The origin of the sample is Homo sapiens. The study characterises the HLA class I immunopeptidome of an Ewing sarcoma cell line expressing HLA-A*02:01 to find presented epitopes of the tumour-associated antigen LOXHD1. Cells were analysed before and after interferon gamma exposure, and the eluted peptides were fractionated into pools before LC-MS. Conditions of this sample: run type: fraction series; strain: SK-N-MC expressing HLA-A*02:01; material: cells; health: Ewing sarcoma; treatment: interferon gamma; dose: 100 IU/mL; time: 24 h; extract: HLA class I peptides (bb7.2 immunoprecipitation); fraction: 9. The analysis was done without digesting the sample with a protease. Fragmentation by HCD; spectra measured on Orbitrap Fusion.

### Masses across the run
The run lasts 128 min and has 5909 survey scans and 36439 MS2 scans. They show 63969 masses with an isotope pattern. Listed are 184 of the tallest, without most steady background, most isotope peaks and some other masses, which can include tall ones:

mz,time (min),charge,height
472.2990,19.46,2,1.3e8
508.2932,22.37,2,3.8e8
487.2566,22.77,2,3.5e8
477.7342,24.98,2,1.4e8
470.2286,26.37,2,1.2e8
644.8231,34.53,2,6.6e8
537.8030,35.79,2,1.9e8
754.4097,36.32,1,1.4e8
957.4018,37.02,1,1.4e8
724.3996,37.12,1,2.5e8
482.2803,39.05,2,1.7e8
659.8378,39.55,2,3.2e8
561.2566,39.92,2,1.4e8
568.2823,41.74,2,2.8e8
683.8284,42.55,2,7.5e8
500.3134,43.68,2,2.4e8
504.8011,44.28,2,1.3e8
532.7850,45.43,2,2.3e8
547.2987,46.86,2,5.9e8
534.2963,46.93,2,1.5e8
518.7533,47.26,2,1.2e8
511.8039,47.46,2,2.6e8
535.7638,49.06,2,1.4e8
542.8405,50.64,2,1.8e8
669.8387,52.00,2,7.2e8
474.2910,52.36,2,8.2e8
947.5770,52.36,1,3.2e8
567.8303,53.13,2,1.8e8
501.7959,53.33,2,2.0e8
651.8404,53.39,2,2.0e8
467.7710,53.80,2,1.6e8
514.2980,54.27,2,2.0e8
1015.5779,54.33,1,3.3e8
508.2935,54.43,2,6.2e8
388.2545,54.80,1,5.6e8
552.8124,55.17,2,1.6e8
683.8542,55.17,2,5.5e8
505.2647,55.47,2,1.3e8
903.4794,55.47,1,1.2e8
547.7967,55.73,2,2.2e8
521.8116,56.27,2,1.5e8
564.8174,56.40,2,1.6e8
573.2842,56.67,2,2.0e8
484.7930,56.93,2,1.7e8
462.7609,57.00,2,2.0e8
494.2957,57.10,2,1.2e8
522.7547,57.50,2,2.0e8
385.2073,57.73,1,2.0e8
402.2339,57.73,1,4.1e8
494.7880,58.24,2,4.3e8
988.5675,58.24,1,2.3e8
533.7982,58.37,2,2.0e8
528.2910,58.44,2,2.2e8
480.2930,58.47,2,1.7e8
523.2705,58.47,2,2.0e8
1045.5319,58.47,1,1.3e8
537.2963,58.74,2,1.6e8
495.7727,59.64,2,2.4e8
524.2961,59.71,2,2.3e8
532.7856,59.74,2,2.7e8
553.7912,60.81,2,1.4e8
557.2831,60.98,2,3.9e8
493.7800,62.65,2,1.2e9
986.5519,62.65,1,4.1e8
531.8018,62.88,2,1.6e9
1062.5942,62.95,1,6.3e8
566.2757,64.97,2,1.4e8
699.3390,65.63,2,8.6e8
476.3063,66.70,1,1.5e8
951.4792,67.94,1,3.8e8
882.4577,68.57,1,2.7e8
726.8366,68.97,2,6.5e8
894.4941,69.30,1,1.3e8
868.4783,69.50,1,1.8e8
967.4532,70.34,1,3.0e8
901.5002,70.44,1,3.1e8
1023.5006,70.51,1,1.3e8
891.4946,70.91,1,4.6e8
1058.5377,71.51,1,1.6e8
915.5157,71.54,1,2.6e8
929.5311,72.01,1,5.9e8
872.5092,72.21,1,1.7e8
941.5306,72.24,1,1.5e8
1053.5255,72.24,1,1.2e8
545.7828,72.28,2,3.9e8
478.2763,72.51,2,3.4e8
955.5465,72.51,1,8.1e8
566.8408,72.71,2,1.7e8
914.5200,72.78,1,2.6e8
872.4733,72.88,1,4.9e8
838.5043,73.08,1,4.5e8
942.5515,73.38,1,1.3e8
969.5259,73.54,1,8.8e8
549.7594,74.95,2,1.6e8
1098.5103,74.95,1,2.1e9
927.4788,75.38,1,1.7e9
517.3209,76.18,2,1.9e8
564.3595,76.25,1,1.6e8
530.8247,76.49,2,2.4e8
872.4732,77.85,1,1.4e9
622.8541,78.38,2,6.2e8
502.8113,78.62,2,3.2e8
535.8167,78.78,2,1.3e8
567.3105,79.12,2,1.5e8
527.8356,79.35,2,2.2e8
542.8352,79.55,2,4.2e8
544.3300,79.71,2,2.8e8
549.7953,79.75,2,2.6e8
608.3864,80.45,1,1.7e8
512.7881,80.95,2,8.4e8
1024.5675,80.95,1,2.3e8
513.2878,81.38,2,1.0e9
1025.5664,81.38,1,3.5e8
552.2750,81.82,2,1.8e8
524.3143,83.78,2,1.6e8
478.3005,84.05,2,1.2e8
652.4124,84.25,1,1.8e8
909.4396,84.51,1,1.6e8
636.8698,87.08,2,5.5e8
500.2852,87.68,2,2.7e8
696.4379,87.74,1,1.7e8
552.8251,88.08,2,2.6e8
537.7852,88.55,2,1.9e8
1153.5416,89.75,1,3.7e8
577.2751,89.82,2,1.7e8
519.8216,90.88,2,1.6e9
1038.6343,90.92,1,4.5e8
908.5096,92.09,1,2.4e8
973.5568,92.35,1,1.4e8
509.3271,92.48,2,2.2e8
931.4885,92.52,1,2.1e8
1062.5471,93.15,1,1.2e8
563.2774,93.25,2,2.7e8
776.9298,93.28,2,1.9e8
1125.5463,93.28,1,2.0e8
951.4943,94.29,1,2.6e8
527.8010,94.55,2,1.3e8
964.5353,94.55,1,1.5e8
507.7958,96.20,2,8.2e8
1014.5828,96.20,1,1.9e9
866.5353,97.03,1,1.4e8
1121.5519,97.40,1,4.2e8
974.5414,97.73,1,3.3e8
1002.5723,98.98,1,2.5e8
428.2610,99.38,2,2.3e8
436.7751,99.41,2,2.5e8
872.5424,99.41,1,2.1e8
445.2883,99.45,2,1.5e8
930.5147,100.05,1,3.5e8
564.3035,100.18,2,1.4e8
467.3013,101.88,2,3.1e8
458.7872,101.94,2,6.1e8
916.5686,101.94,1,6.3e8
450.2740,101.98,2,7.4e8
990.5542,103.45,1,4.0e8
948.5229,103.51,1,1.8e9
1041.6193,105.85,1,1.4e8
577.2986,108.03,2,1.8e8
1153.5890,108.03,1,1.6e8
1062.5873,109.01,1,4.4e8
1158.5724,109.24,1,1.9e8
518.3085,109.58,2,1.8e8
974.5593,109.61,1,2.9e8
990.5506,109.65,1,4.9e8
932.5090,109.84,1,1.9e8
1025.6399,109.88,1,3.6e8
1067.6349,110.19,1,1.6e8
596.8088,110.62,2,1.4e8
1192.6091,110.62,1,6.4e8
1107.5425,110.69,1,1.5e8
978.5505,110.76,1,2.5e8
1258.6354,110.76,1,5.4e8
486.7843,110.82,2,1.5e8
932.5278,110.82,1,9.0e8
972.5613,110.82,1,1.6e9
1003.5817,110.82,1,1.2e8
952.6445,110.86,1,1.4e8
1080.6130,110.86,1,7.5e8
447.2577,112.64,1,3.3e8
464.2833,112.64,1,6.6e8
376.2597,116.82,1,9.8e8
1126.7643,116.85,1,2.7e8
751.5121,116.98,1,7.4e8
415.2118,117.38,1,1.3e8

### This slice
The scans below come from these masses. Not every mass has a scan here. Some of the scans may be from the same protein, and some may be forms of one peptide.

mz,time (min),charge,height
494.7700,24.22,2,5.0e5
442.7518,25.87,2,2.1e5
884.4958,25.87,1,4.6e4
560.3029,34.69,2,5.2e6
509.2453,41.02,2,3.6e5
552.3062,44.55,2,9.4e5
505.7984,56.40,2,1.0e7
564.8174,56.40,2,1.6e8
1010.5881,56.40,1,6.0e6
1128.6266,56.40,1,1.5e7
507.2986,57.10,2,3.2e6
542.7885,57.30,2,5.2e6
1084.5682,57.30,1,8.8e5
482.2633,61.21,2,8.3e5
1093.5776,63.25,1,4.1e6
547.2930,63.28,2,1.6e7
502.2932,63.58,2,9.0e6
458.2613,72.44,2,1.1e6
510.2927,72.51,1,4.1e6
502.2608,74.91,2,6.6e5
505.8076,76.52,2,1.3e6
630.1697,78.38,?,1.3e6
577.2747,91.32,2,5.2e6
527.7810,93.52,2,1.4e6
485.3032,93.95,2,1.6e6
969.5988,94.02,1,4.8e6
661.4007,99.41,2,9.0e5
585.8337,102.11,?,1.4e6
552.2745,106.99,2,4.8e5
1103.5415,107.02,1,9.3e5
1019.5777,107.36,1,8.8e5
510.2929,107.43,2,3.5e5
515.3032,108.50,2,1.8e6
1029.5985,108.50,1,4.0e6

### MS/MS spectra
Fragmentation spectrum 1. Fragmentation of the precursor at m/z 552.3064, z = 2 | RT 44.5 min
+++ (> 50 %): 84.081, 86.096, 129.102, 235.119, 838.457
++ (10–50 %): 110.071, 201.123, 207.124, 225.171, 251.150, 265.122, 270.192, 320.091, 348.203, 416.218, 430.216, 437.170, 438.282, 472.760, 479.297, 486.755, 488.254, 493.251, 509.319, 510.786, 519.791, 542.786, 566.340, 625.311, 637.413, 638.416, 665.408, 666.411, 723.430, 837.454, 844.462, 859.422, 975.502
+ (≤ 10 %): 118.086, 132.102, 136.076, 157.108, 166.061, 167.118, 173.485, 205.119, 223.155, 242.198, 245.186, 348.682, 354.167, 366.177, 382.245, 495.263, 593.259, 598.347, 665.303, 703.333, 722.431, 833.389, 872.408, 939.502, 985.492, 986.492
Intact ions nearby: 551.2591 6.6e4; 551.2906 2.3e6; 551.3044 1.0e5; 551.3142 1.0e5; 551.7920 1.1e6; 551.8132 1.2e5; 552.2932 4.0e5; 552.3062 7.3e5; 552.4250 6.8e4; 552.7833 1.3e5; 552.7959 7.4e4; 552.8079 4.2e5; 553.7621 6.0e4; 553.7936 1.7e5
Top hit: KMLDHPHII
Match confidence: 0.99
Source protein: Serine/threonine-protein kinase SIK2 (SIK2, Q9H0K1)
Peak assignments: y1 = 132.102 | y2 = 245.186 | y3 = 382.245 | y4 = 479.297 | y7 = 844.462 | y8 = 975.502 | b4 = 488.254 | b5 = 625.311 | b7 = 859.422 | b7^2+ = 430.216 | b8^2+ = 486.755 | int PHI = 348.203 | int LDH = 366.177 | immonium K-NH3 = 84.081 | immonium L/I = 86.096 | immonium H = 110.071
Probable co-eluting peptide: RLPAAGVGDM[Oxidation]V/2 at m/z 551.29, with y1 = 118.086 | y2 = 265.122 | b2 = 270.192 | y4 = 437.170 | b4 = 438.282 | b5 = 509.319 | b6 = 566.340 | y6 = 593.259 | b7 = 665.408 | b8 = 722.431 | b9 = 837.454

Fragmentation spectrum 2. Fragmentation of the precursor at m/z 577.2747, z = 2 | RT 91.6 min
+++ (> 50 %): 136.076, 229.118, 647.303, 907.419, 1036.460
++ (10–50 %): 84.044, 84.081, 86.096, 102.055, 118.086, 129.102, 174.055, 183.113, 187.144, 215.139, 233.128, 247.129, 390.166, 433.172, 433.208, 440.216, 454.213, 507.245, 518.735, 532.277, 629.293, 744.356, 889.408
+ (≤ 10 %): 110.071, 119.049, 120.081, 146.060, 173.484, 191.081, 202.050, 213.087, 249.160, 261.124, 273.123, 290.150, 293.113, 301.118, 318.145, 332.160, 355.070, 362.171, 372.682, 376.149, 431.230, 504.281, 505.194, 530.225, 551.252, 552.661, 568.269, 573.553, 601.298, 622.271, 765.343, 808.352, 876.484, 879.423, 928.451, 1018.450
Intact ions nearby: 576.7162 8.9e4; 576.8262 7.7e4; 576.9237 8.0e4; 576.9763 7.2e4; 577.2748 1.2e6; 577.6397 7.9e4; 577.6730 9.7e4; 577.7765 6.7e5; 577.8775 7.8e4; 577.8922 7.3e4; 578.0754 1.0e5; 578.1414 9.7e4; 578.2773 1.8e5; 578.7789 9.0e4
Top hit: none found

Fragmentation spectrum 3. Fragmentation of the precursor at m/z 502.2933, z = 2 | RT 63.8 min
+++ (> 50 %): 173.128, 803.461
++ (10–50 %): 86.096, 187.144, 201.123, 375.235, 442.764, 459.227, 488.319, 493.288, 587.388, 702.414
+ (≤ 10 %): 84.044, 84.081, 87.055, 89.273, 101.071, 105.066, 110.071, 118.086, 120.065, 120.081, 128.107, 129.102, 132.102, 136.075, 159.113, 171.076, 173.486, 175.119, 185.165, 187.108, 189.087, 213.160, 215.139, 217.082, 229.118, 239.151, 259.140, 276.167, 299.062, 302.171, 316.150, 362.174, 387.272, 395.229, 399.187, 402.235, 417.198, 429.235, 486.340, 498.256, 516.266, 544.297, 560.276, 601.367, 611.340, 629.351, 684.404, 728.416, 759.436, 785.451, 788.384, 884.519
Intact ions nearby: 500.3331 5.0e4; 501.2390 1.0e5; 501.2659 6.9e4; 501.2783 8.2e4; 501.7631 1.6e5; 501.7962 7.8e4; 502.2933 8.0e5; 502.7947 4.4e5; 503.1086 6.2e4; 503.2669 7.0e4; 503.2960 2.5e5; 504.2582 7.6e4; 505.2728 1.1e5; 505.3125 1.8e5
Top hit: SITDVLVRT
Match confidence: 0.99
Source protein: Induced myeloid leukemia cell differentiation protein Mcl-1 (MCL1, Q07820)
Peak assignments: y1 = 120.065 | y2 = 276.167 | y3 = 375.235 | y4 = 488.319 | y5 = 587.388 | y6 = 702.414 | y7 = 803.461 | y7^2+ = 402.235 | b2 = 201.123 | b3 = 302.171 | b4 = 417.198 | b5 = 516.266 | b6 = 629.351 | b7 = 728.416 | b8 = 884.519 | b8^2+ = 442.764 | y2-NH3 = 259.140 | y6-H2O = 684.404 | y7-H2O = 785.451 | b4-H2O = 399.187 | b5-H2O = 498.256 | b6-H2O = 611.340 | a2 = 173.128 | precursor-H2O^2+ = 493.288 | int VL-CO = 185.165 | int IT-CO = 187.144 | int TD-CO = 189.087 | int VL = 213.160 | int IT = 215.139 | int TD = 217.082 | int TDV = 316.150 | int ITDV = 429.235 | immonium L/I = 86.096

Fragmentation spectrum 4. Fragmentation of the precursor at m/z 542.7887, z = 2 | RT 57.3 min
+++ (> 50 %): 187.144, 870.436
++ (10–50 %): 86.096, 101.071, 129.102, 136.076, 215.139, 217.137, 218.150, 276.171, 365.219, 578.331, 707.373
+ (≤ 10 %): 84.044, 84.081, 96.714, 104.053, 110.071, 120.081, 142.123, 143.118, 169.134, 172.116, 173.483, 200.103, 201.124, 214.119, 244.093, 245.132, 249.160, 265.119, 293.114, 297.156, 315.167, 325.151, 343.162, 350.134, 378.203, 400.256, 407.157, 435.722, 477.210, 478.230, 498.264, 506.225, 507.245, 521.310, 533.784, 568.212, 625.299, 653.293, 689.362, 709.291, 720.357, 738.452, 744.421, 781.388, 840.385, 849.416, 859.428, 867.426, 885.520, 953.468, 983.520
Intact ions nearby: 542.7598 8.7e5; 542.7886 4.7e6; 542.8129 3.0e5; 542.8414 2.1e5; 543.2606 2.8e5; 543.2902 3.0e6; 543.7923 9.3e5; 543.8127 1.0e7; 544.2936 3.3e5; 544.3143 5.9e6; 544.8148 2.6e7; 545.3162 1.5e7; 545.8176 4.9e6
Top hit: TLYEGGVFKA
Match confidence: 0.99
Source protein: Ubiquitin-conjugating enzyme E2 G1 (UBE2G1, P62253)
Peak assignments: y2 = 218.150 | y3 = 365.219 | y5 = 521.310 | y6 = 578.331 | y7 = 707.373 | y8 = 870.436 | y8^2+ = 435.722 | y9 = 983.520 | b2 = 215.139 | b3 = 378.203 | b4 = 507.245 | b7 = 720.357 | b8 = 867.426 | b9^2+ = 498.264 | y2-NH3 = 201.124 | y7-H2O = 689.362 | b8-H2O = 849.416 | a2 = 187.144 | precursor-H2O^2+ = 533.784 | int GGV = 214.119 | int EGG = 244.093 | int YE-CO = 265.119 | int FK = 276.171 | int YE = 293.114 | int EGGV = 343.162 | int YEG = 350.134 | int YEGG = 407.157 | immonium E-H2O = 84.044 | immonium K-NH3 = 84.081 | immonium L/I = 86.096 | immonium F = 120.081 | immonium Y = 136.076

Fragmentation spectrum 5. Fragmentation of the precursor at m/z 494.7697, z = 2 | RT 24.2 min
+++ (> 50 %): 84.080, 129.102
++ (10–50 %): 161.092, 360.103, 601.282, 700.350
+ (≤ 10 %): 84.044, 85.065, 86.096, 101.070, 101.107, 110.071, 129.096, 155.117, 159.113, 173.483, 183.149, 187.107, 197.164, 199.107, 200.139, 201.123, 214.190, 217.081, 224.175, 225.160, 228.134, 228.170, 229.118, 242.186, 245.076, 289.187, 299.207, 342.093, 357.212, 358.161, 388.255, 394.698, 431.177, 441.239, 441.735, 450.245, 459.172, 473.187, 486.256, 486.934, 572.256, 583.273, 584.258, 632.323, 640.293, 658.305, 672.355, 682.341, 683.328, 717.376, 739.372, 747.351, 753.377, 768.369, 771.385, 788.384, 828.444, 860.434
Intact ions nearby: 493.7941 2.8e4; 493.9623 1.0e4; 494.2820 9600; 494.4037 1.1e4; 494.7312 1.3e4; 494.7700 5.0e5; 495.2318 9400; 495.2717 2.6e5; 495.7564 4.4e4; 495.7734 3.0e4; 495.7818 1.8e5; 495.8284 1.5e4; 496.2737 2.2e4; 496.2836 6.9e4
Top hit: KLEEAEKAA
Match confidence: 0.98
Source protein: Tropomyosin alpha-4 chain (TPM4, P67936) (or a close relative)
Peak assignments: y2 = 161.092 | y3 = 289.187 | y7 = 747.351 | y8 = 860.434 | b2 = 242.186 | b6 = 700.350 | b7 = 828.444 | b8^2+ = 450.245 | y6-NH3 = 601.282 | b2-H2O = 224.175 | b2-NH3 = 225.160 | b6-H2O = 682.341 | b6-NH3 = 683.328 | b8-H2O^2+ = 441.239 | b8-NH3^2+ = 441.735 | a1 = 101.107 | a2 = 214.190 | a6 = 672.355 | precursor-NH3^2+ = 486.256 | int EEAE = 459.172 | immonium E-H2O = 84.044 | immonium K-NH3 = 84.080 | immonium L/I = 86.096

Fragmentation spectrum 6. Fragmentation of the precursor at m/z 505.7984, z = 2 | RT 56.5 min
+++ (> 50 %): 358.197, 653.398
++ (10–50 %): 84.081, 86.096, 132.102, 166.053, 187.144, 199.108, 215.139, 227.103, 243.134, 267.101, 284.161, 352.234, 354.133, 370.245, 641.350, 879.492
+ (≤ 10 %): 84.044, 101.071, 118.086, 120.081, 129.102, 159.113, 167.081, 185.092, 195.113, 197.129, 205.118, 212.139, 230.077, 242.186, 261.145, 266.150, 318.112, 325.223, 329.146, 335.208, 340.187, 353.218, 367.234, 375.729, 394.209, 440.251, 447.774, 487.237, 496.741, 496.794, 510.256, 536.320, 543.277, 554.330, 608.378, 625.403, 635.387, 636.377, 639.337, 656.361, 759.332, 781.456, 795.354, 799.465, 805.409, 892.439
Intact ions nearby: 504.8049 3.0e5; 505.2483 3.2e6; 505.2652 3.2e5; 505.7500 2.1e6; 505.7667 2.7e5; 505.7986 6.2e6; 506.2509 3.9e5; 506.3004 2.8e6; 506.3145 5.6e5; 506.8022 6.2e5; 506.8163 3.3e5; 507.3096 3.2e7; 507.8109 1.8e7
Top hit: KIQPSVPEL
Match confidence: 0.99
Source protein: SCL-interrupting locus protein (STIL, Q15468)
Peak assignments: y1 = 132.102 | y2 = 261.145 | y3 = 358.197 | y6 = 641.350 | b2 = 242.186 | b3 = 370.245 | b5 = 554.330 | b6 = 653.398 | b7^2+ = 375.729 | b8 = 879.492 | b8^2+ = 440.251 | y2-H2O = 243.134 | y3-H2O = 340.187 | b3-H2O = 352.234 | b3-NH3 = 353.218 | b5-H2O = 536.320 | b6-H2O = 635.387 | b6-NH3 = 636.377 | a6 = 625.403 | precursor-H2O^2+ = 496.794 | int PS-H2O = 167.081 | int PS = 185.092 | int VP = 197.129 | int PE-CO = 199.108 | int PE = 227.103 | int PSV-H2O = 266.150 | int PSV = 284.161 | int PSVPE = 510.256 | immonium E-H2O = 84.044 | immonium K-NH3 = 84.081 | immonium L/I = 86.096 | immonium Q = 101.071
Probable co-eluting peptide: TLVDNISTM[Oxidation]/2 at m/z 505.25, with y1 = 166.053 | b2 = 215.139 | y2 = 267.101 | y3 = 354.133 | b5 = 543.277 | b6 = 656.361 | y7 = 795.354

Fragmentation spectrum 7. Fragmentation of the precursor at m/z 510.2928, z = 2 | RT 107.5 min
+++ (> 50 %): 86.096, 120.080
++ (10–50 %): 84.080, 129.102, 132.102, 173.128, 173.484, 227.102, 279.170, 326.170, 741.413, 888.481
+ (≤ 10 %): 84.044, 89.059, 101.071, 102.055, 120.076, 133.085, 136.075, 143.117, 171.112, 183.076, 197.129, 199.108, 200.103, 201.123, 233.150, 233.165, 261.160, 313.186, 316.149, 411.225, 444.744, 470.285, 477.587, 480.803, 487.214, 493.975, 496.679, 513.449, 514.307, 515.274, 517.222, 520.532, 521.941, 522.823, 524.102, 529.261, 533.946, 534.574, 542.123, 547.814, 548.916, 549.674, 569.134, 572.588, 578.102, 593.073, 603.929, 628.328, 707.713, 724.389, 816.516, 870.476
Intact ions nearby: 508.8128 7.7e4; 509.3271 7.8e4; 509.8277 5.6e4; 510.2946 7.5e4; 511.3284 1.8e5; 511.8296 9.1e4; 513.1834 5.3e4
Top hit: SLDLAQLFI
Match confidence: 0.99
Source protein: GDP-L-fucose synthase (GFUS, Q13630)
Peak assignments: y1 = 132.102 | y2 = 279.170 | b2 = 201.123 | b3 = 316.149 | b6 = 628.328 | b7 = 741.413 | b8 = 888.481 | y2-H2O = 261.160 | b4-H2O = 411.225 | b7-NH3 = 724.389 | b8-H2O = 870.476 | a2 = 173.128 | int AQ = 200.103 | int LAQ = 313.186 | immonium Q-NH3 = 84.044 | immonium L/I = 86.096 | immonium Q = 101.071 | immonium F = 120.080

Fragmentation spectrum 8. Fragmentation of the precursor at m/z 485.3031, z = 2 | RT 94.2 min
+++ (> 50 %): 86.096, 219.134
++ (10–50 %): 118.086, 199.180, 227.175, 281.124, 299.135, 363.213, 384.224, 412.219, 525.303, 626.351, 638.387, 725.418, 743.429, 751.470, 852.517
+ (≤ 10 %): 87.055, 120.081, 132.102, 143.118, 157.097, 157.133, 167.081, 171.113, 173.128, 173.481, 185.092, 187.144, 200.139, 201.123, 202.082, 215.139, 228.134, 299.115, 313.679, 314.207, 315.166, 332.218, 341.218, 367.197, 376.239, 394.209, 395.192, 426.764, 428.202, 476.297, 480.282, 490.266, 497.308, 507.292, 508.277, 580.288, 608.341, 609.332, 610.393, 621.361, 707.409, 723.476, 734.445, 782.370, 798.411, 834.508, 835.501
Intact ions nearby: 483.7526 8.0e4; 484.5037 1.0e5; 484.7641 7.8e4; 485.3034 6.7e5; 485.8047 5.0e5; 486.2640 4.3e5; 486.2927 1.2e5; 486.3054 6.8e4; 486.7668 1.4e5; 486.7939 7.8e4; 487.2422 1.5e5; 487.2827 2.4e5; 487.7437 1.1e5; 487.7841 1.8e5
Top hit: ILPSNLLTV
Match confidence: 0.99
Source protein: Phosphatidylinositol 4-kinase alpha (PI4KA, P42356)
Peak assignments: y1 = 118.086 | y2 = 219.134 | y3 = 332.218 | y7 = 743.429 | b2 = 227.175 | b5 = 525.303 | b6 = 638.387 | b7 = 751.470 | b8 = 852.517 | y2-H2O = 201.123 | y3-H2O = 314.207 | y7-H2O = 725.418 | b5-H2O = 507.292 | b5-NH3 = 508.277 | b6-NH3 = 621.361 | b7-NH3 = 734.445 | b8-H2O = 834.508 | a2 = 199.180 | a5 = 497.308 | a6 = 610.393 | a7 = 723.476 | precursor-H2O^2+ = 476.297 | int PS-CO = 157.097 | int PS-H2O = 167.081 | int PS = 185.092 | int LT-CO = 187.144 | int NL-CO = 200.139 | int SN = 202.082 | int LT = 215.139 | int NL = 228.134 | int PSN-H2O = 281.124 | int PSN = 299.135 | int SNL = 315.166 | int NLL = 341.218 | int LPSN = 412.219 | int PSNLLT = 626.351 | immonium L/I = 86.096 | immonium N = 87.055

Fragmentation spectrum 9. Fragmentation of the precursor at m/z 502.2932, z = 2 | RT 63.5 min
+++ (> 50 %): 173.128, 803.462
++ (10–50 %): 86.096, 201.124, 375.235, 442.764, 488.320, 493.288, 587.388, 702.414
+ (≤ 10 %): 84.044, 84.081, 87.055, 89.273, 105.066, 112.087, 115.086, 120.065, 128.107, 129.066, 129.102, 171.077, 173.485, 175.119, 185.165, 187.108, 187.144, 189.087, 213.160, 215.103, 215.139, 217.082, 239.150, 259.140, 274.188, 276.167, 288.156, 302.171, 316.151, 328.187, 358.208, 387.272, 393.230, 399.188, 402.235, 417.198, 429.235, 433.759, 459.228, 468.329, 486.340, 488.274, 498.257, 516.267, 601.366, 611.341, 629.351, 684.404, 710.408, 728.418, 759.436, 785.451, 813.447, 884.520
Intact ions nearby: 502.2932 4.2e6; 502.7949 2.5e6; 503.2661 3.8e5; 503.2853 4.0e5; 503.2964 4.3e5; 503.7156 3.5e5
Same precursor as scan 3 and at about the same time. Recurring here: that scan's y1, y2, y3, y4, y5, y6, y7 and y7^2+.
Top hit: SITDVLVRT
Match confidence: 0.99
Source protein: Induced myeloid leukemia cell differentiation protein Mcl-1 (MCL1, Q07820)
Peak assignments: y1 = 120.065 | y2 = 276.167 | y3 = 375.235 | y4 = 488.320 | y5 = 587.388 | y6 = 702.414 | y7 = 803.462 | y7^2+ = 402.235 | b2 = 201.124 | b3 = 302.171 | b4 = 417.198 | b5 = 516.267 | b6 = 629.351 | b7 = 728.418 | b8 = 884.520 | b8^2+ = 442.764 | y2-NH3 = 259.140 | y3-NH3 = 358.208 | y6-H2O = 684.404 | y7-H2O = 785.451 | y7-H2O^2+ = 393.230 | b4-H2O = 399.188 | b5-H2O = 498.257 | b6-H2O = 611.341 | b7-H2O = 710.408 | b8-H2O^2+ = 433.759 | a2 = 173.128 | a5 = 488.274 | precursor-H2O^2+ = 493.288 | int VL-CO = 185.165 | int DV-CO = 187.108 | int IT-CO = 187.144 | int TD-CO = 189.087 | int VL = 213.160 | int DV = 215.103 | int IT = 215.139 | int TD = 217.082 | int TDV = 316.151 | int DVL = 328.187 | int ITDV = 429.235 | int VLVR = 468.329 | immonium L/I = 86.096 | immonium R-NH3 = 112.087

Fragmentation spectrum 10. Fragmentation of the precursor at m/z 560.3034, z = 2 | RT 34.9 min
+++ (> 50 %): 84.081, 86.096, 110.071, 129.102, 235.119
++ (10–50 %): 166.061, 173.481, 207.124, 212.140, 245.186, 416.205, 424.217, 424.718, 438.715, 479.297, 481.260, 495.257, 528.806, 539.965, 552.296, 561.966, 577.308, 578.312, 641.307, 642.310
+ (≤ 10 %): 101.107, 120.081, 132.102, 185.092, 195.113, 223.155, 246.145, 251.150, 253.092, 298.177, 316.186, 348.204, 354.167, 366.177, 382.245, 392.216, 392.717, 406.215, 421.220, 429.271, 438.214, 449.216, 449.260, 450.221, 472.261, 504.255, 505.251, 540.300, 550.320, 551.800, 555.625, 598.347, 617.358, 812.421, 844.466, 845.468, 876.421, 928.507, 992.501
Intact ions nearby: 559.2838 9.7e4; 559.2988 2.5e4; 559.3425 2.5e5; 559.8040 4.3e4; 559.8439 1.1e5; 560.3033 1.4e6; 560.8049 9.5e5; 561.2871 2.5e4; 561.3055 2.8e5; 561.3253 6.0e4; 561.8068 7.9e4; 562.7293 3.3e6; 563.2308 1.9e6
Compared with scan 1, this peptide measures about 15.99 Da heavier. Shared peaks include that scan's y1, y2, y3, y4 and y7. Moved by the same mass, divided by the ion's charge: scan 1's b4 to 504.255, b5 to 641.307, b7^2+ to 438.214.
Top hit: KM[Oxidation]LDHPHII
Match confidence: 0.99
Source protein: Serine/threonine-protein kinase SIK2 (SIK2, Q9H0K1)
Peak assignments: y1 = 132.102 | y2 = 245.186 | y3 = 382.245 | y4 = 479.297 | y7 = 844.466 | b4 = 504.255 | b5 = 641.307 | b7^2+ = 438.214 | b2-CH4SO = 212.140 | b5-CH4SO = 577.308 | a1 = 101.107 | int PHI = 348.204 | int LDH = 366.177 | immonium K-NH3 = 84.081 | immonium L/I = 86.096 | immonium H = 110.071

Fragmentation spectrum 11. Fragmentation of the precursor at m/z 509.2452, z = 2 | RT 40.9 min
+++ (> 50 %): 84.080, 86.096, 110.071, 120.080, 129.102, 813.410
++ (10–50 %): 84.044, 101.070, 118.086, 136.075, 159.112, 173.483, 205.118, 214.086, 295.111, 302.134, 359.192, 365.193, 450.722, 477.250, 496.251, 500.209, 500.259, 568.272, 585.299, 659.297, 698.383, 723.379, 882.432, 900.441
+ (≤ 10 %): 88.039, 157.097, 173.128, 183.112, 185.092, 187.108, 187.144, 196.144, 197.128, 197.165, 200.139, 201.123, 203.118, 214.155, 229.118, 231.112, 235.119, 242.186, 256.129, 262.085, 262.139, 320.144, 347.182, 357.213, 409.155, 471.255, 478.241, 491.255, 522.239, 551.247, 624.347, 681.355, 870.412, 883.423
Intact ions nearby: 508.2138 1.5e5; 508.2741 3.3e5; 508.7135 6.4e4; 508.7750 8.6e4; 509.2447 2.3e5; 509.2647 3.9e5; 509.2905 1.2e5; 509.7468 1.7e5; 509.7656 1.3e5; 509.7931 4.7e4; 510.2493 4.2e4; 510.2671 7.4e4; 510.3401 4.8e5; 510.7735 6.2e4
Top hit: FM[Oxidation]NIHPSGV
Match confidence: 0.99
Source protein: Nuclear receptor subfamily 2 group C member 1 (NR2C1, P13056)
Peak assignments: y1 = 118.086 | y3 = 262.139 | y4 = 359.192 | y5 = 496.251 | y7 = 723.379 | y8 = 870.412 | b2 = 295.111 | b3 = 409.155 | b4 = 522.239 | b5 = 659.297 | y2-H2O = 157.097 | y5-H2O = 478.241 | b2-CH4SO = 231.112 | int NIH = 365.193 | immonium L/I = 86.096 | immonium H = 110.071 | immonium F = 120.080
Probable co-eluting peptide: KLDNNLDSV/2 at m/z 509.26, with y2 = 205.118 | b2 = 242.186 | y3 = 320.144 | b3 = 357.213 | b4 = 471.255 | b5 = 585.299 | b6 = 698.383 | b7 = 813.410 | b8 = 900.441

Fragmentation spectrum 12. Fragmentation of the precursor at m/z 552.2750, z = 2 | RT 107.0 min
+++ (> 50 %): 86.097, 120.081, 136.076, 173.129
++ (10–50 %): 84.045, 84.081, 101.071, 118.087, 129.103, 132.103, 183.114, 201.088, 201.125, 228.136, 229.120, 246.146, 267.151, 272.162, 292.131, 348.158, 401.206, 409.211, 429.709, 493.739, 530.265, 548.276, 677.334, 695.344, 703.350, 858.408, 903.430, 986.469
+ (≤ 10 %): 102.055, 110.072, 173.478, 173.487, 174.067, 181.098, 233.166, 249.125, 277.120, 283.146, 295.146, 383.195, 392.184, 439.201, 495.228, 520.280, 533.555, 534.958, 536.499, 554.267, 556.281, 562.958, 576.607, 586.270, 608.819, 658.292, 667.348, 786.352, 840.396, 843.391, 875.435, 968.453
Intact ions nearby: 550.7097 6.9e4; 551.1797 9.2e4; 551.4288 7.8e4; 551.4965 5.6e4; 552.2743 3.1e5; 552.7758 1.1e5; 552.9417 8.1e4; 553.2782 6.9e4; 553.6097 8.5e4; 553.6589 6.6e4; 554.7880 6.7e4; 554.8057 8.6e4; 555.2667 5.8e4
Top hit: SLAEFFYQV
Match confidence: 0.99
Source protein: Tyrosine--tRNA ligase, mitochondrial (YARS2, Q9Y2Z4)
Peak assignments: y1 = 118.087 | y2 = 246.146 | y3 = 409.211 | y4 = 556.281 | y5 = 703.350 | y7 = 903.430 | b2 = 201.125 | b3 = 272.162 | b4 = 401.206 | b5 = 548.276 | b6 = 695.344 | b7 = 858.408 | b8 = 986.469 | y2-H2O = 228.136 | y2-NH3 = 229.120 | y3-NH3 = 392.184 | b2-H2O = 183.114 | b4-H2O = 383.195 | b5-H2O = 530.265 | b6-H2O = 677.334 | b7-H2O = 840.396 | b8-H2O = 968.453 | a2 = 173.129 | a5 = 520.280 | a6 = 667.348 | int AE = 201.088 | int EF-CO = 249.125 | int FF-CO = 267.151 | int EF = 277.120 | int YQ = 292.131 | int FF = 295.146 | int AEF = 348.158 | int FYQ = 439.201 | int AEFF = 495.228 | int FFYQ = 586.270 | immonium E-H2O = 84.045 | immonium L/I = 86.097 | immonium Q = 101.071 | immonium E = 102.055 | immonium F = 120.081 | immonium Y = 136.076

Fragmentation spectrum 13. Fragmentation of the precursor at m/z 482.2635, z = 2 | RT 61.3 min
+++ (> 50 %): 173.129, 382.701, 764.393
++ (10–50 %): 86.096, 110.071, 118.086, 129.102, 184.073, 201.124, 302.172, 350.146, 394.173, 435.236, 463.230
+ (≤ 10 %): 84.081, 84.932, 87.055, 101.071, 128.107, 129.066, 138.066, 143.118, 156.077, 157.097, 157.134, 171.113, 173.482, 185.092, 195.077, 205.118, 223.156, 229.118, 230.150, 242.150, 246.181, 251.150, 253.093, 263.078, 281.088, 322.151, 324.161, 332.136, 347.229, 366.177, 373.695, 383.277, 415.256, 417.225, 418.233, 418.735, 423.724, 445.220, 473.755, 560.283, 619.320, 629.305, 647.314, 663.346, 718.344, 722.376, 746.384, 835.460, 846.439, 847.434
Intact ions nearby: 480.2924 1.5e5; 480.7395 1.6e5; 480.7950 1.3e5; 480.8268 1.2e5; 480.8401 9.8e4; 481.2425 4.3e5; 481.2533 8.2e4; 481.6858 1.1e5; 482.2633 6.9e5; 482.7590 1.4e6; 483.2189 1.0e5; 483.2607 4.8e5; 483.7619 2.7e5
Top hit: GALDM[Oxidation]LTKV
Match confidence: 0.99
Source protein: L-xylulose reductase (DCXR, Q7Z4W1)
Peak assignments: y1 = 118.086 | y2 = 246.181 | y3 = 347.229 | y6 = 722.376 | y7 = 835.460 | y7^2+ = 418.233 | b2 = 129.066 | b3 = 242.150 | b7 = 718.344 | b8 = 846.439 | b8^2+ = 423.724 | a2 = 101.071 | immonium K-NH3 = 84.081 | immonium L/I = 86.096 | y7^2+ isotope = 418.735
Probable co-eluting peptide: SLPDHLPSV/2 at m/z 482.76, with b2 = 201.124 | y2 = 205.118 | y3 = 302.172 | y4 = 415.256 | b6 = 663.346 | y7 = 764.393 | b8 = 847.434

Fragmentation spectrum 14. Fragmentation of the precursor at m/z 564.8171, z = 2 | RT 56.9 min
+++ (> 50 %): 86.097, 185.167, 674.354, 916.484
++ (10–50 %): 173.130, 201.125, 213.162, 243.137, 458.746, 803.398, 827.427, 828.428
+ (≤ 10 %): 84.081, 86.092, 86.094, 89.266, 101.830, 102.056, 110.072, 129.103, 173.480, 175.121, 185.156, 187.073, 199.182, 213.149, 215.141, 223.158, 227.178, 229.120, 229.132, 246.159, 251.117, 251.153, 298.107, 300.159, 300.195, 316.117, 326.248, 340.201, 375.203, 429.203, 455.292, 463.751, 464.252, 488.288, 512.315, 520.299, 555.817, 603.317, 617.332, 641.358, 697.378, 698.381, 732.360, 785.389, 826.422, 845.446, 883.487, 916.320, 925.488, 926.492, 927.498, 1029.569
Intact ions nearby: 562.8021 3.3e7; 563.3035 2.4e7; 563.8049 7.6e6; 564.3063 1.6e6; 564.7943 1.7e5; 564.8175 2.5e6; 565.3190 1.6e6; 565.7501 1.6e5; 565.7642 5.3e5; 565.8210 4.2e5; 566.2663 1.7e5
Top hit: VILEGELERA
Match confidence: 0.99
Source protein: Tropomyosin alpha-4 chain (TPM4, P67936)
Peak assignments: y2 = 246.159 | y3 = 375.203 | y4 = 488.288 | y5 = 617.332 | y6 = 674.354 | y7 = 803.398 | y8 = 916.484 | y8^2+ = 458.746 | y9 = 1029.569 | b2 = 213.162 | b3 = 326.248 | b4 = 455.292 | b5 = 512.315 | b6 = 641.358 | b8 = 883.487 | b9^2+ = 520.299 | y2-NH3 = 229.132 | y7-H2O = 785.389 | a2 = 185.167 | precursor-H2O^2+ = 555.817 | int EG = 187.073 | int IL-CO = 199.182 | int LE-CO = 215.141 | int IL = 227.178 | int LE = 243.137 | int EGE-H2O = 298.107 | int LEG = 300.159 | int EGE = 316.117 | int LEGE = 429.203 | immonium L/I = 86.097 | immonium E = 102.056

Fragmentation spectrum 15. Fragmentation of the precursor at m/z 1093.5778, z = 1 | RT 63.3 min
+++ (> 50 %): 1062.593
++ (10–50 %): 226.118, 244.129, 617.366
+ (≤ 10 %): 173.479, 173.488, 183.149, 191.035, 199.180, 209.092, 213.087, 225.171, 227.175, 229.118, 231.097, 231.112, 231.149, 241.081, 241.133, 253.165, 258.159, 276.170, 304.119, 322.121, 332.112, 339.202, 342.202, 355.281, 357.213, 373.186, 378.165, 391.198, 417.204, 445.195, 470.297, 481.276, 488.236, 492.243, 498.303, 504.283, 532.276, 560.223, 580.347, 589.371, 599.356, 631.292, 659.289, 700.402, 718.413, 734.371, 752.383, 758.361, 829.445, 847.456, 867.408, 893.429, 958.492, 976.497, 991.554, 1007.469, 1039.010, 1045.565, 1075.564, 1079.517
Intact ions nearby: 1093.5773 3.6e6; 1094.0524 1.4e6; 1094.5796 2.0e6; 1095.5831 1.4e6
Top hit: ILDKFTEEV
Match confidence: 0.99
Source protein: 4-trimethylaminobutyraldehyde dehydrogenase (ALDH9A1, P49189)
Peak assignments: y6 = 752.383 | y7 = 867.408 | b2 = 227.175 | b3 = 342.202 | b4 = 470.297 | b5 = 617.366 | b6 = 718.413 | b7 = 847.456 | b8 = 976.497 | y2-H2O = 229.118 | y6-H2O = 734.371 | b5-H2O = 599.356 | b6-H2O = 700.402 | b7-H2O = 829.445 | b8-H2O = 958.492 | a2 = 199.180 | a5 = 589.371 | precursor-H2O = 1075.564 | int LDK = 357.213 | int FTE = 378.165 | int DKF = 391.198 | int DKFT = 492.243 | int LDKF = 504.283

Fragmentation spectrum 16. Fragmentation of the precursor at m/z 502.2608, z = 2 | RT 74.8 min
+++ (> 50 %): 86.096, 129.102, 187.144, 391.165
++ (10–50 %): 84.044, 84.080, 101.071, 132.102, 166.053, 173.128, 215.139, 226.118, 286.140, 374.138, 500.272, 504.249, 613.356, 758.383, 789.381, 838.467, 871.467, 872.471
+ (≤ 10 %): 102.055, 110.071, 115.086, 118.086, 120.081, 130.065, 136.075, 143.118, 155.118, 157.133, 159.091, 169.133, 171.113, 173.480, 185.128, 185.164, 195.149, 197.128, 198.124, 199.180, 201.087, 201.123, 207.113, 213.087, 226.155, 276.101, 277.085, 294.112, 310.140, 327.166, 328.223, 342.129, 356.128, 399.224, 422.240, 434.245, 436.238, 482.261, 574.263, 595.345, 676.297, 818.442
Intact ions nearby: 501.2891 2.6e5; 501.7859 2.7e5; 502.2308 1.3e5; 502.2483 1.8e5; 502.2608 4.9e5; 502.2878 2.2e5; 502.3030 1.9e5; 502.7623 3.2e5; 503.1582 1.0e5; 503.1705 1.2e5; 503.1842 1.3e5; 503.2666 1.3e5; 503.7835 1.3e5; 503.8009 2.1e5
Top hit: TLLGDLPQM[Oxidation]
Match confidence: 0.99
Source protein: Intermembrane lipid transfer protein VPS13D (VPS13D, Q5THJ4)
Peak assignments: y1 = 166.053 | y2 = 294.112 | y3 = 391.165 | y4 = 504.249 | y6 = 676.297 | y7 = 789.381 | b2 = 215.139 | b3 = 328.223 | b5 = 500.272 | b6 = 613.356 | b8 = 838.467 | y1-CH4SO = 102.055 | y2-H2O = 276.101 | y2-NH3 = 277.085 | y3-CH4SO = 327.166 | y3-NH3 = 374.138 | b2-H2O = 197.128 | b5-H2O = 482.261 | b6-H2O = 595.345 | a2 = 187.144 | int LG-CO = 143.118 | int LG = 171.113 | int PQ-CO = 198.124 | int PQ = 226.118 | int LGD = 286.140 | int LLGD = 399.224 | immonium Q-NH3 = 84.044 | immonium L/I = 86.096 | immonium Q = 101.071

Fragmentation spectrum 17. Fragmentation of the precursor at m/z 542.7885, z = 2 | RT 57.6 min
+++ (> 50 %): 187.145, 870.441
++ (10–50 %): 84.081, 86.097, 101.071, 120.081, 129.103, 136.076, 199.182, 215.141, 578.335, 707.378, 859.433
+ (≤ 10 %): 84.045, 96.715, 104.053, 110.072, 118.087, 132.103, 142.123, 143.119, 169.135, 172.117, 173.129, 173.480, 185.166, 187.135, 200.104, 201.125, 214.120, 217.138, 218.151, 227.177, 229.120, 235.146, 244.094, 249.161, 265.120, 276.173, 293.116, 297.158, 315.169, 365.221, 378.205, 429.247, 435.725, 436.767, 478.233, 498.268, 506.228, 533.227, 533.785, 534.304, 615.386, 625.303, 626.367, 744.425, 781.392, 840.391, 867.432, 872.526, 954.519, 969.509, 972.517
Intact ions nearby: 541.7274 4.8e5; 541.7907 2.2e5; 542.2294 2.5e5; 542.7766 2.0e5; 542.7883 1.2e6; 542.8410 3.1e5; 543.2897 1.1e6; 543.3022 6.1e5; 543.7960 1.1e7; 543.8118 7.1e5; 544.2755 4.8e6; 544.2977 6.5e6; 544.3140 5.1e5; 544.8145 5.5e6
Same precursor as scan 4 and at about the same time. Recurring here: that scan's b8, b9^2+, y2, y3, y6, y7, y8 and y8^2+.
Top hit: TLYEGGVFKA
Match confidence: 0.99
Source protein: Ubiquitin-conjugating enzyme E2 G1 (UBE2G1, P62253)
Peak assignments: y2 = 218.151 | y3 = 365.221 | y6 = 578.335 | y7 = 707.378 | y8 = 870.441 | y8^2+ = 435.725 | b2 = 215.141 | b3 = 378.205 | b8 = 867.432 | b9^2+ = 498.268 | y2-NH3 = 201.125 | a2 = 187.145 | precursor-H2O^2+ = 533.785 | int GGV = 214.120 | int EGG = 244.094 | int YE-CO = 265.120 | int FK = 276.173 | int YE = 293.116 | immonium E-H2O = 84.045 | immonium K-NH3 = 84.081 | immonium L/I = 86.097 | immonium F = 120.081 | immonium Y = 136.076

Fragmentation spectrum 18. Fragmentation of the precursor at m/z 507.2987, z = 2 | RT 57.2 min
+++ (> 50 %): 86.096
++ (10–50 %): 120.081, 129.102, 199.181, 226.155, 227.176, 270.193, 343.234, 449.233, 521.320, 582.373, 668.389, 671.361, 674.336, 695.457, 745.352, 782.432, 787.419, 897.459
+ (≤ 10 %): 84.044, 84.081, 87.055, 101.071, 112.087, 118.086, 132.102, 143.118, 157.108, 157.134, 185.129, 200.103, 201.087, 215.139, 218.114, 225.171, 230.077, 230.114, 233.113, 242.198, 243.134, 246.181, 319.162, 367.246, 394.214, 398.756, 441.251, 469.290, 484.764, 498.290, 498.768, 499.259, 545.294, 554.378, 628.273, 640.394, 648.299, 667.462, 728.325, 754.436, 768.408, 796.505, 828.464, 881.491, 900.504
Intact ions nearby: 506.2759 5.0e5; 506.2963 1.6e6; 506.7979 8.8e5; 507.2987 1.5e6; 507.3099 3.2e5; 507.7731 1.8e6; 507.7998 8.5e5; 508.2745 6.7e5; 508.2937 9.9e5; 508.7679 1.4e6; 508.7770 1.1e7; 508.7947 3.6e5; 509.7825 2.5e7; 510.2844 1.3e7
Top hit: LLLESDPKV
Match confidence: 0.99
Source protein: SCL-interrupting locus protein (STIL, Q15468)
Peak assignments: y1 = 118.086 | y2 = 246.181 | y3 = 343.234 | y5 = 545.294 | y6 = 674.336 | y7 = 787.419 | y7^2+ = 394.214 | y8 = 900.504 | b2 = 227.176 | b6 = 671.361 | b7 = 768.408 | a2 = 199.181 | precursor-H2O^2+ = 498.290 | int LE-CO = 215.139 | int PK = 226.155 | int LE = 243.134 | immonium E-H2O = 84.044 | immonium K-NH3 = 84.081 | immonium L/I = 86.096
Probable co-eluting peptide: RLPPGFNDV/2 at m/z 507.77, with y2 = 233.113 | b2 = 270.193 | b3 = 367.246 | b5 = 521.320 | y6 = 648.299 | b6 = 668.389 | y7 = 745.352 | b7 = 782.432 | b8 = 897.459

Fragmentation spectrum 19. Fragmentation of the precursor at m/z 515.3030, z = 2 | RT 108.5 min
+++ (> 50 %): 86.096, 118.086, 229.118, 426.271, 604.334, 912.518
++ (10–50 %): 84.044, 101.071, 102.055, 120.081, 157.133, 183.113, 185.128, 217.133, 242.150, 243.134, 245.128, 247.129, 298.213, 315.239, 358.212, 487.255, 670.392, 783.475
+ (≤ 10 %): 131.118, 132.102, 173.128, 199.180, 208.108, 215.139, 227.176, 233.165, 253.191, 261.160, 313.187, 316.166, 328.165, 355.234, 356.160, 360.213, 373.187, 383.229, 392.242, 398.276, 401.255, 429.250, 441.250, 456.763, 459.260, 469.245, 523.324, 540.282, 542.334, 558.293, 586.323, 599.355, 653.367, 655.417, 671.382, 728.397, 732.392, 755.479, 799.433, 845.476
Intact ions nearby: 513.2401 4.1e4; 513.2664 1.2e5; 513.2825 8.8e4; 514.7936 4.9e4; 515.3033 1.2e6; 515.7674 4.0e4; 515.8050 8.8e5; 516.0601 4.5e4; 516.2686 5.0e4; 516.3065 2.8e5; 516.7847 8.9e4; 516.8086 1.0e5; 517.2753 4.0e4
Top hit: ALLQPFLEV
Match confidence: 0.99
Source protein: L-xylulose reductase (DCXR, Q7Z4W1)
Peak assignments: y1 = 118.086 | y2 = 247.129 | y3 = 360.213 | y5 = 604.334 | y6 = 732.392 | y7 = 845.476 | b2 = 185.128 | b3 = 298.213 | b4 = 426.271 | b5 = 523.324 | b6 = 670.392 | b7 = 783.475 | b8 = 912.518 | y2-H2O = 229.118 | y5-H2O = 586.323 | b6-NH3 = 653.367 | a2 = 157.133 | a4 = 398.276 | a7 = 755.479 | int LL-CO = 199.180 | int LE-CO = 215.139 | int PF-CO = 217.133 | int LL = 227.176 | int FL-CO = 233.165 | int LQ = 242.150 | int LE = 243.134 | int PF = 245.128 | int FL = 261.160 | int LLQ = 355.234 | int PFL = 358.212 | int QPF = 373.187 | int PFLE = 487.255 | immonium E-H2O = 84.044 | immonium L/I = 86.096 | immonium Q = 101.071 | immonium E = 102.055 | immonium F = 120.081

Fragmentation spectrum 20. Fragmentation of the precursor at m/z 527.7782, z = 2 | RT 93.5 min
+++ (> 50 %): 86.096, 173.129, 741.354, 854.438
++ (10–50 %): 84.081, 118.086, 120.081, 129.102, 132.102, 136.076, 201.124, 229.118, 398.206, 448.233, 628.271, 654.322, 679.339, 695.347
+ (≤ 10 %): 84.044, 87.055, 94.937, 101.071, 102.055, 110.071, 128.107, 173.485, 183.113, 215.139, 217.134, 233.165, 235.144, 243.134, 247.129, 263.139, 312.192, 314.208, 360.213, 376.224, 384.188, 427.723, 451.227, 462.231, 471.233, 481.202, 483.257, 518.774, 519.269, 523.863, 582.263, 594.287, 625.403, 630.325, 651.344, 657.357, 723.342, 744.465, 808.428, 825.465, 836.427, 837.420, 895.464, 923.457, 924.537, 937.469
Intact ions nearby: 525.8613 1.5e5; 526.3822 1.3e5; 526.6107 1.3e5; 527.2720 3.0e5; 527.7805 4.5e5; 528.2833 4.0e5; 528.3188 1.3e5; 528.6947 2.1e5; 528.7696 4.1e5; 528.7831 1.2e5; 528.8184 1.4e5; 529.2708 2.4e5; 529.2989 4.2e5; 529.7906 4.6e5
Top hit: YVSTMILEV
Match confidence: 0.80
Peak assignments: y1 = 118.086 | y2 = 247.129 | y3 = 360.213 | b2 = 263.139 | b5 = 582.263 | b6 = 695.347 | b7 = 808.428 | b8 = 937.469 | y2-H2O = 229.118 | a2 = 235.144 | precursor-H2O^2+ = 518.774 | precursor-NH3^2+ = 519.269 | immonium E-H2O = 84.044 | immonium L/I = 86.096 | immonium E = 102.055 | immonium Y = 136.076

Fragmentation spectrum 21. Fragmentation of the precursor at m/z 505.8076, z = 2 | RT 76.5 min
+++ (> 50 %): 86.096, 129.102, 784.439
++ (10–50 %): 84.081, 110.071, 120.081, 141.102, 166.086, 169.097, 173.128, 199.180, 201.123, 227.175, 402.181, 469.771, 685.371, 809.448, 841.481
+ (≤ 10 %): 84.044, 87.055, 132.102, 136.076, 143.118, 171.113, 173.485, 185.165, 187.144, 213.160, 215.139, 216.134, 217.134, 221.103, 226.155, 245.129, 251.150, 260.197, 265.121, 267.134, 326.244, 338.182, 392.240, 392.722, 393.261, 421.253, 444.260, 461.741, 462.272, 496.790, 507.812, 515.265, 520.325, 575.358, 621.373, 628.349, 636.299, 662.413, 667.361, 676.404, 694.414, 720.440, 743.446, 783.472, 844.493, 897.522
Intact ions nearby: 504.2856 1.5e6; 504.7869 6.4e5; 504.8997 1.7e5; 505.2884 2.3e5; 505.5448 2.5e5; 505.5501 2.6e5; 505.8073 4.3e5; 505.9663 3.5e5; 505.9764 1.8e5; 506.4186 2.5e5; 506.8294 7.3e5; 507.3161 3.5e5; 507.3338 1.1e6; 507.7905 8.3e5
Top hit: ILVGLLHM[Oxidation]V
Match confidence: 0.99
Source protein: ORM1-like protein 2 (ORMDL2, Q53FV1)
Peak assignments: y2 = 265.121 | y3 = 402.181 | y4 = 515.265 | y5 = 628.349 | y6 = 685.371 | y7 = 784.439 | y7^2+ = 392.722 | y8 = 897.522 | b2 = 227.175 | b3 = 326.244 | y2-CH4SO = 201.123 | y3-CH4SO = 338.182 | y6-CH4SO = 621.373 | y7-CH4SO = 720.440 | a2 = 199.180 | int GL-CO = 143.118 | int GL = 171.113 | int LV-CO = 185.165 | int LV = 213.160 | int LH = 251.150 | int GLLH = 421.253 | immonium L/I = 86.096 | immonium H = 110.071
Probable co-eluting peptide: APFSKVITF/2 at m/z 505.29, with y1 = 166.086 | b2 = 169.097 | y2 = 267.134 | y6 = 694.414 | b7 = 743.446 | y7 = 841.481 | b8 = 844.493

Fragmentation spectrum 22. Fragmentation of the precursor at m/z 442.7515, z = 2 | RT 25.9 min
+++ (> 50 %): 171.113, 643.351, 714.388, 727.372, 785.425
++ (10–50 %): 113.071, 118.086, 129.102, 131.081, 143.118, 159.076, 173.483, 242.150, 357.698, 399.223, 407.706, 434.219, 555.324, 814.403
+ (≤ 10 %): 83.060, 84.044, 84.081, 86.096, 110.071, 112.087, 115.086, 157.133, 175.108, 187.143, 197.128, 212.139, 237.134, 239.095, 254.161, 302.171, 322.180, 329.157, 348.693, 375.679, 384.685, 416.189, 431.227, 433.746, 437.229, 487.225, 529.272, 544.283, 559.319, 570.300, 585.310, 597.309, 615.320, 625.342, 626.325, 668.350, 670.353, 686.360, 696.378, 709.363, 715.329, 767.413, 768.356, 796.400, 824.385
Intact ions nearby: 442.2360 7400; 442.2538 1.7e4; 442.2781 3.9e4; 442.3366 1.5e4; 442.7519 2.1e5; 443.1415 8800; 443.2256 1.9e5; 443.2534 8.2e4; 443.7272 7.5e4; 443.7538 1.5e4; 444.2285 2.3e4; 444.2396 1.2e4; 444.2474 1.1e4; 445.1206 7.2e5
Top hit: VAAPRTNGV
Match confidence: 0.99
Source protein: Protein FAM168A (FAM168A, Q92567)
Peak assignments: y1 = 118.086 | y2 = 175.108 | y6 = 643.351 | y6^2+ = 322.180 | y7 = 714.388 | y7^2+ = 357.698 | y8 = 785.425 | b2 = 171.113 | b3 = 242.150 | b8 = 767.413 | y5-NH3 = 529.272 | y6-H2O = 625.342 | y6-NH3 = 626.325 | y7-H2O = 696.378 | y7-H2O^2+ = 348.693 | a2 = 143.118 | precursor-H2O^2+ = 433.746 | int PR = 254.161 | immonium R-NH3 = 112.087
Probable co-eluting peptide: ASGDRPPSV/2 at m/z 443.23, with b2 = 159.076 | y3 = 302.171 | y4 = 399.223 | b5 = 487.225 | y5 = 555.324 | y6 = 670.353 | y7 = 727.372 | y8 = 814.403

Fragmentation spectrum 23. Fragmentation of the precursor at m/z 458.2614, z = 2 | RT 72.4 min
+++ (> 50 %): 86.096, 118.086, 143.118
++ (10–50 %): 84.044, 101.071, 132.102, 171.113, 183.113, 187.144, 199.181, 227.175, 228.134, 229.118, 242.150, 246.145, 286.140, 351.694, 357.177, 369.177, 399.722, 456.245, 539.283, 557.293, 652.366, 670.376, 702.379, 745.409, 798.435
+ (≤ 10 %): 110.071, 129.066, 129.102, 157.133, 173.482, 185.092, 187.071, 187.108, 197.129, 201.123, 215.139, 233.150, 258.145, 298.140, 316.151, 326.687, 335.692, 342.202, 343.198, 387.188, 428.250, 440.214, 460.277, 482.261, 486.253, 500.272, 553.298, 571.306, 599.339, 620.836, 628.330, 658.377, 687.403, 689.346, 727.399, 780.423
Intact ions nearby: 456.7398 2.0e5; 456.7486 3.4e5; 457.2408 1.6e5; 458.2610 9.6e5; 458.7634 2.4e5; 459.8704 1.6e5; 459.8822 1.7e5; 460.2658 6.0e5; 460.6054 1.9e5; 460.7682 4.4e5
Top hit: AVADVTLQV
Match confidence: 0.99
Source protein: Intermembrane lipid transfer protein VPS13C (VPS13C, Q709C8)
Peak assignments: y1 = 118.086 | y2 = 246.145 | y4 = 460.277 | y7 = 745.409 | b2 = 171.113 | b3 = 242.150 | b4 = 357.177 | b5 = 456.245 | b6 = 557.293 | b7 = 670.376 | b8 = 798.435 | y2-H2O = 228.134 | y2-NH3 = 229.118 | y3-NH3 = 342.202 | y7-H2O = 727.399 | b6-H2O = 539.283 | b7-H2O = 652.366 | b8-H2O = 780.423 | a2 = 143.118 | a5 = 428.250 | int VT-H2O = 183.113 | int AD = 187.071 | int TL-CO = 187.144 | int TL-H2O = 197.129 | int VT = 201.123 | int TL = 215.139 | int VAD = 286.140 | int DVT-H2O = 298.140 | int DVT = 316.151 | int TLQ = 343.198 | int ADVT = 387.188 | immonium Q-NH3 = 84.044 | immonium L/I = 86.096 | immonium Q = 101.071

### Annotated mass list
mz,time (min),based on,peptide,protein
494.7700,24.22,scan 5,KLEEAEKAA,TPM4 (or a close relative)
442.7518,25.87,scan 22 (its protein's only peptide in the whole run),VAAPRTNGV,FAM168A (rests on one peptide)
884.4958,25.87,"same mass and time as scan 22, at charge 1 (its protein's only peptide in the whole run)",VAAPRTNGV,FAM168A (rests on one peptide)
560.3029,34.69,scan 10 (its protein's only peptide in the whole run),KM[Oxidation]LDHPHII,SIK2 (rests on one peptide)
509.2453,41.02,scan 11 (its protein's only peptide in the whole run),FM[Oxidation]NIHPSGV,NR2C1 (rests on one peptide)
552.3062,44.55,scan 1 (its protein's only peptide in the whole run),KMLDHPHII,SIK2 (rests on one peptide)
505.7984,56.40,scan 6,KIQPSVPEL,STIL
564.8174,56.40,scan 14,VILEGELERA,TPM4
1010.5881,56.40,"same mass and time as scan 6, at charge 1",KIQPSVPEL,STIL
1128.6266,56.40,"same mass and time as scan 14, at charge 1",VILEGELERA,TPM4
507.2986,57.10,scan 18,LLLESDPKV,STIL
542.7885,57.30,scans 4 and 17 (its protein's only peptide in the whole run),TLYEGGVFKA,UBE2G1 (rests on one peptide)
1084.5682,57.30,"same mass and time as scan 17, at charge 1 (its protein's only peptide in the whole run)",TLYEGGVFKA,UBE2G1 (rests on one peptide)
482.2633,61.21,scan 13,GALDM[Oxidation]LTKV,DCXR
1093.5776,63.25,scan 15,ILDKFTEEV,ALDH9A1
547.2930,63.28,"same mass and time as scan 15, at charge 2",ILDKFTEEV,ALDH9A1
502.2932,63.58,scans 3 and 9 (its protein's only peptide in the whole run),SITDVLVRT,MCL1 (rests on one peptide)
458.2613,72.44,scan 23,AVADVTLQV,VPS13C
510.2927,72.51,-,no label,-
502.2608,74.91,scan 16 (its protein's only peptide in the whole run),TLLGDLPQM[Oxidation],VPS13D (rests on one peptide)
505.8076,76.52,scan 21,ILVGLLHM[Oxidation]V,ORMDL2
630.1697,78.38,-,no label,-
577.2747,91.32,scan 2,no label,-
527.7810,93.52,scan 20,YVSTMILEV (uncertain),-
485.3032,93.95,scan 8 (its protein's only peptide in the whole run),ILPSNLLTV,PI4KA (rests on one peptide)
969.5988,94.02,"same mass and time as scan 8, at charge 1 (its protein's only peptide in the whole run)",ILPSNLLTV,PI4KA (rests on one peptide)
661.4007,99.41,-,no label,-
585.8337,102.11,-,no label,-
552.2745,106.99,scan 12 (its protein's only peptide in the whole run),SLAEFFYQV,YARS2 (rests on one peptide)
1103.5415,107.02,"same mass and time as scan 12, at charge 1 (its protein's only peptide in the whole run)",SLAEFFYQV,YARS2 (rests on one peptide)
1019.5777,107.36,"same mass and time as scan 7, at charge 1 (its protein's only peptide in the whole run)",SLDLAQLFI,GFUS (rests on one peptide)
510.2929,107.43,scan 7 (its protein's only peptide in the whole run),SLDLAQLFI,GFUS (rests on one peptide)
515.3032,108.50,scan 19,ALLQPFLEV,DCXR
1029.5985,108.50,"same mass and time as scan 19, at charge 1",ALLQPFLEV,DCXR

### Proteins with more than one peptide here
- Scans 5 and 14: 2 peptides of Tropomyosin alpha-4 chain (TPM4, P67936). These scans cover residues 76-84 and 134-143 of its 248 residues. 1 of the peptides could also come from a close relative.
- Scans 6 and 18: 2 peptides of SCL-interrupting locus protein (STIL, Q15468). These scans cover residues 246-254 and 419-427 of its 1287 residues.
- Scans 13 and 19: 2 peptides of L-xylulose reductase (DCXR, Q7Z4W1). These scans cover residues 87-95 and 154-162 of its 244 residues.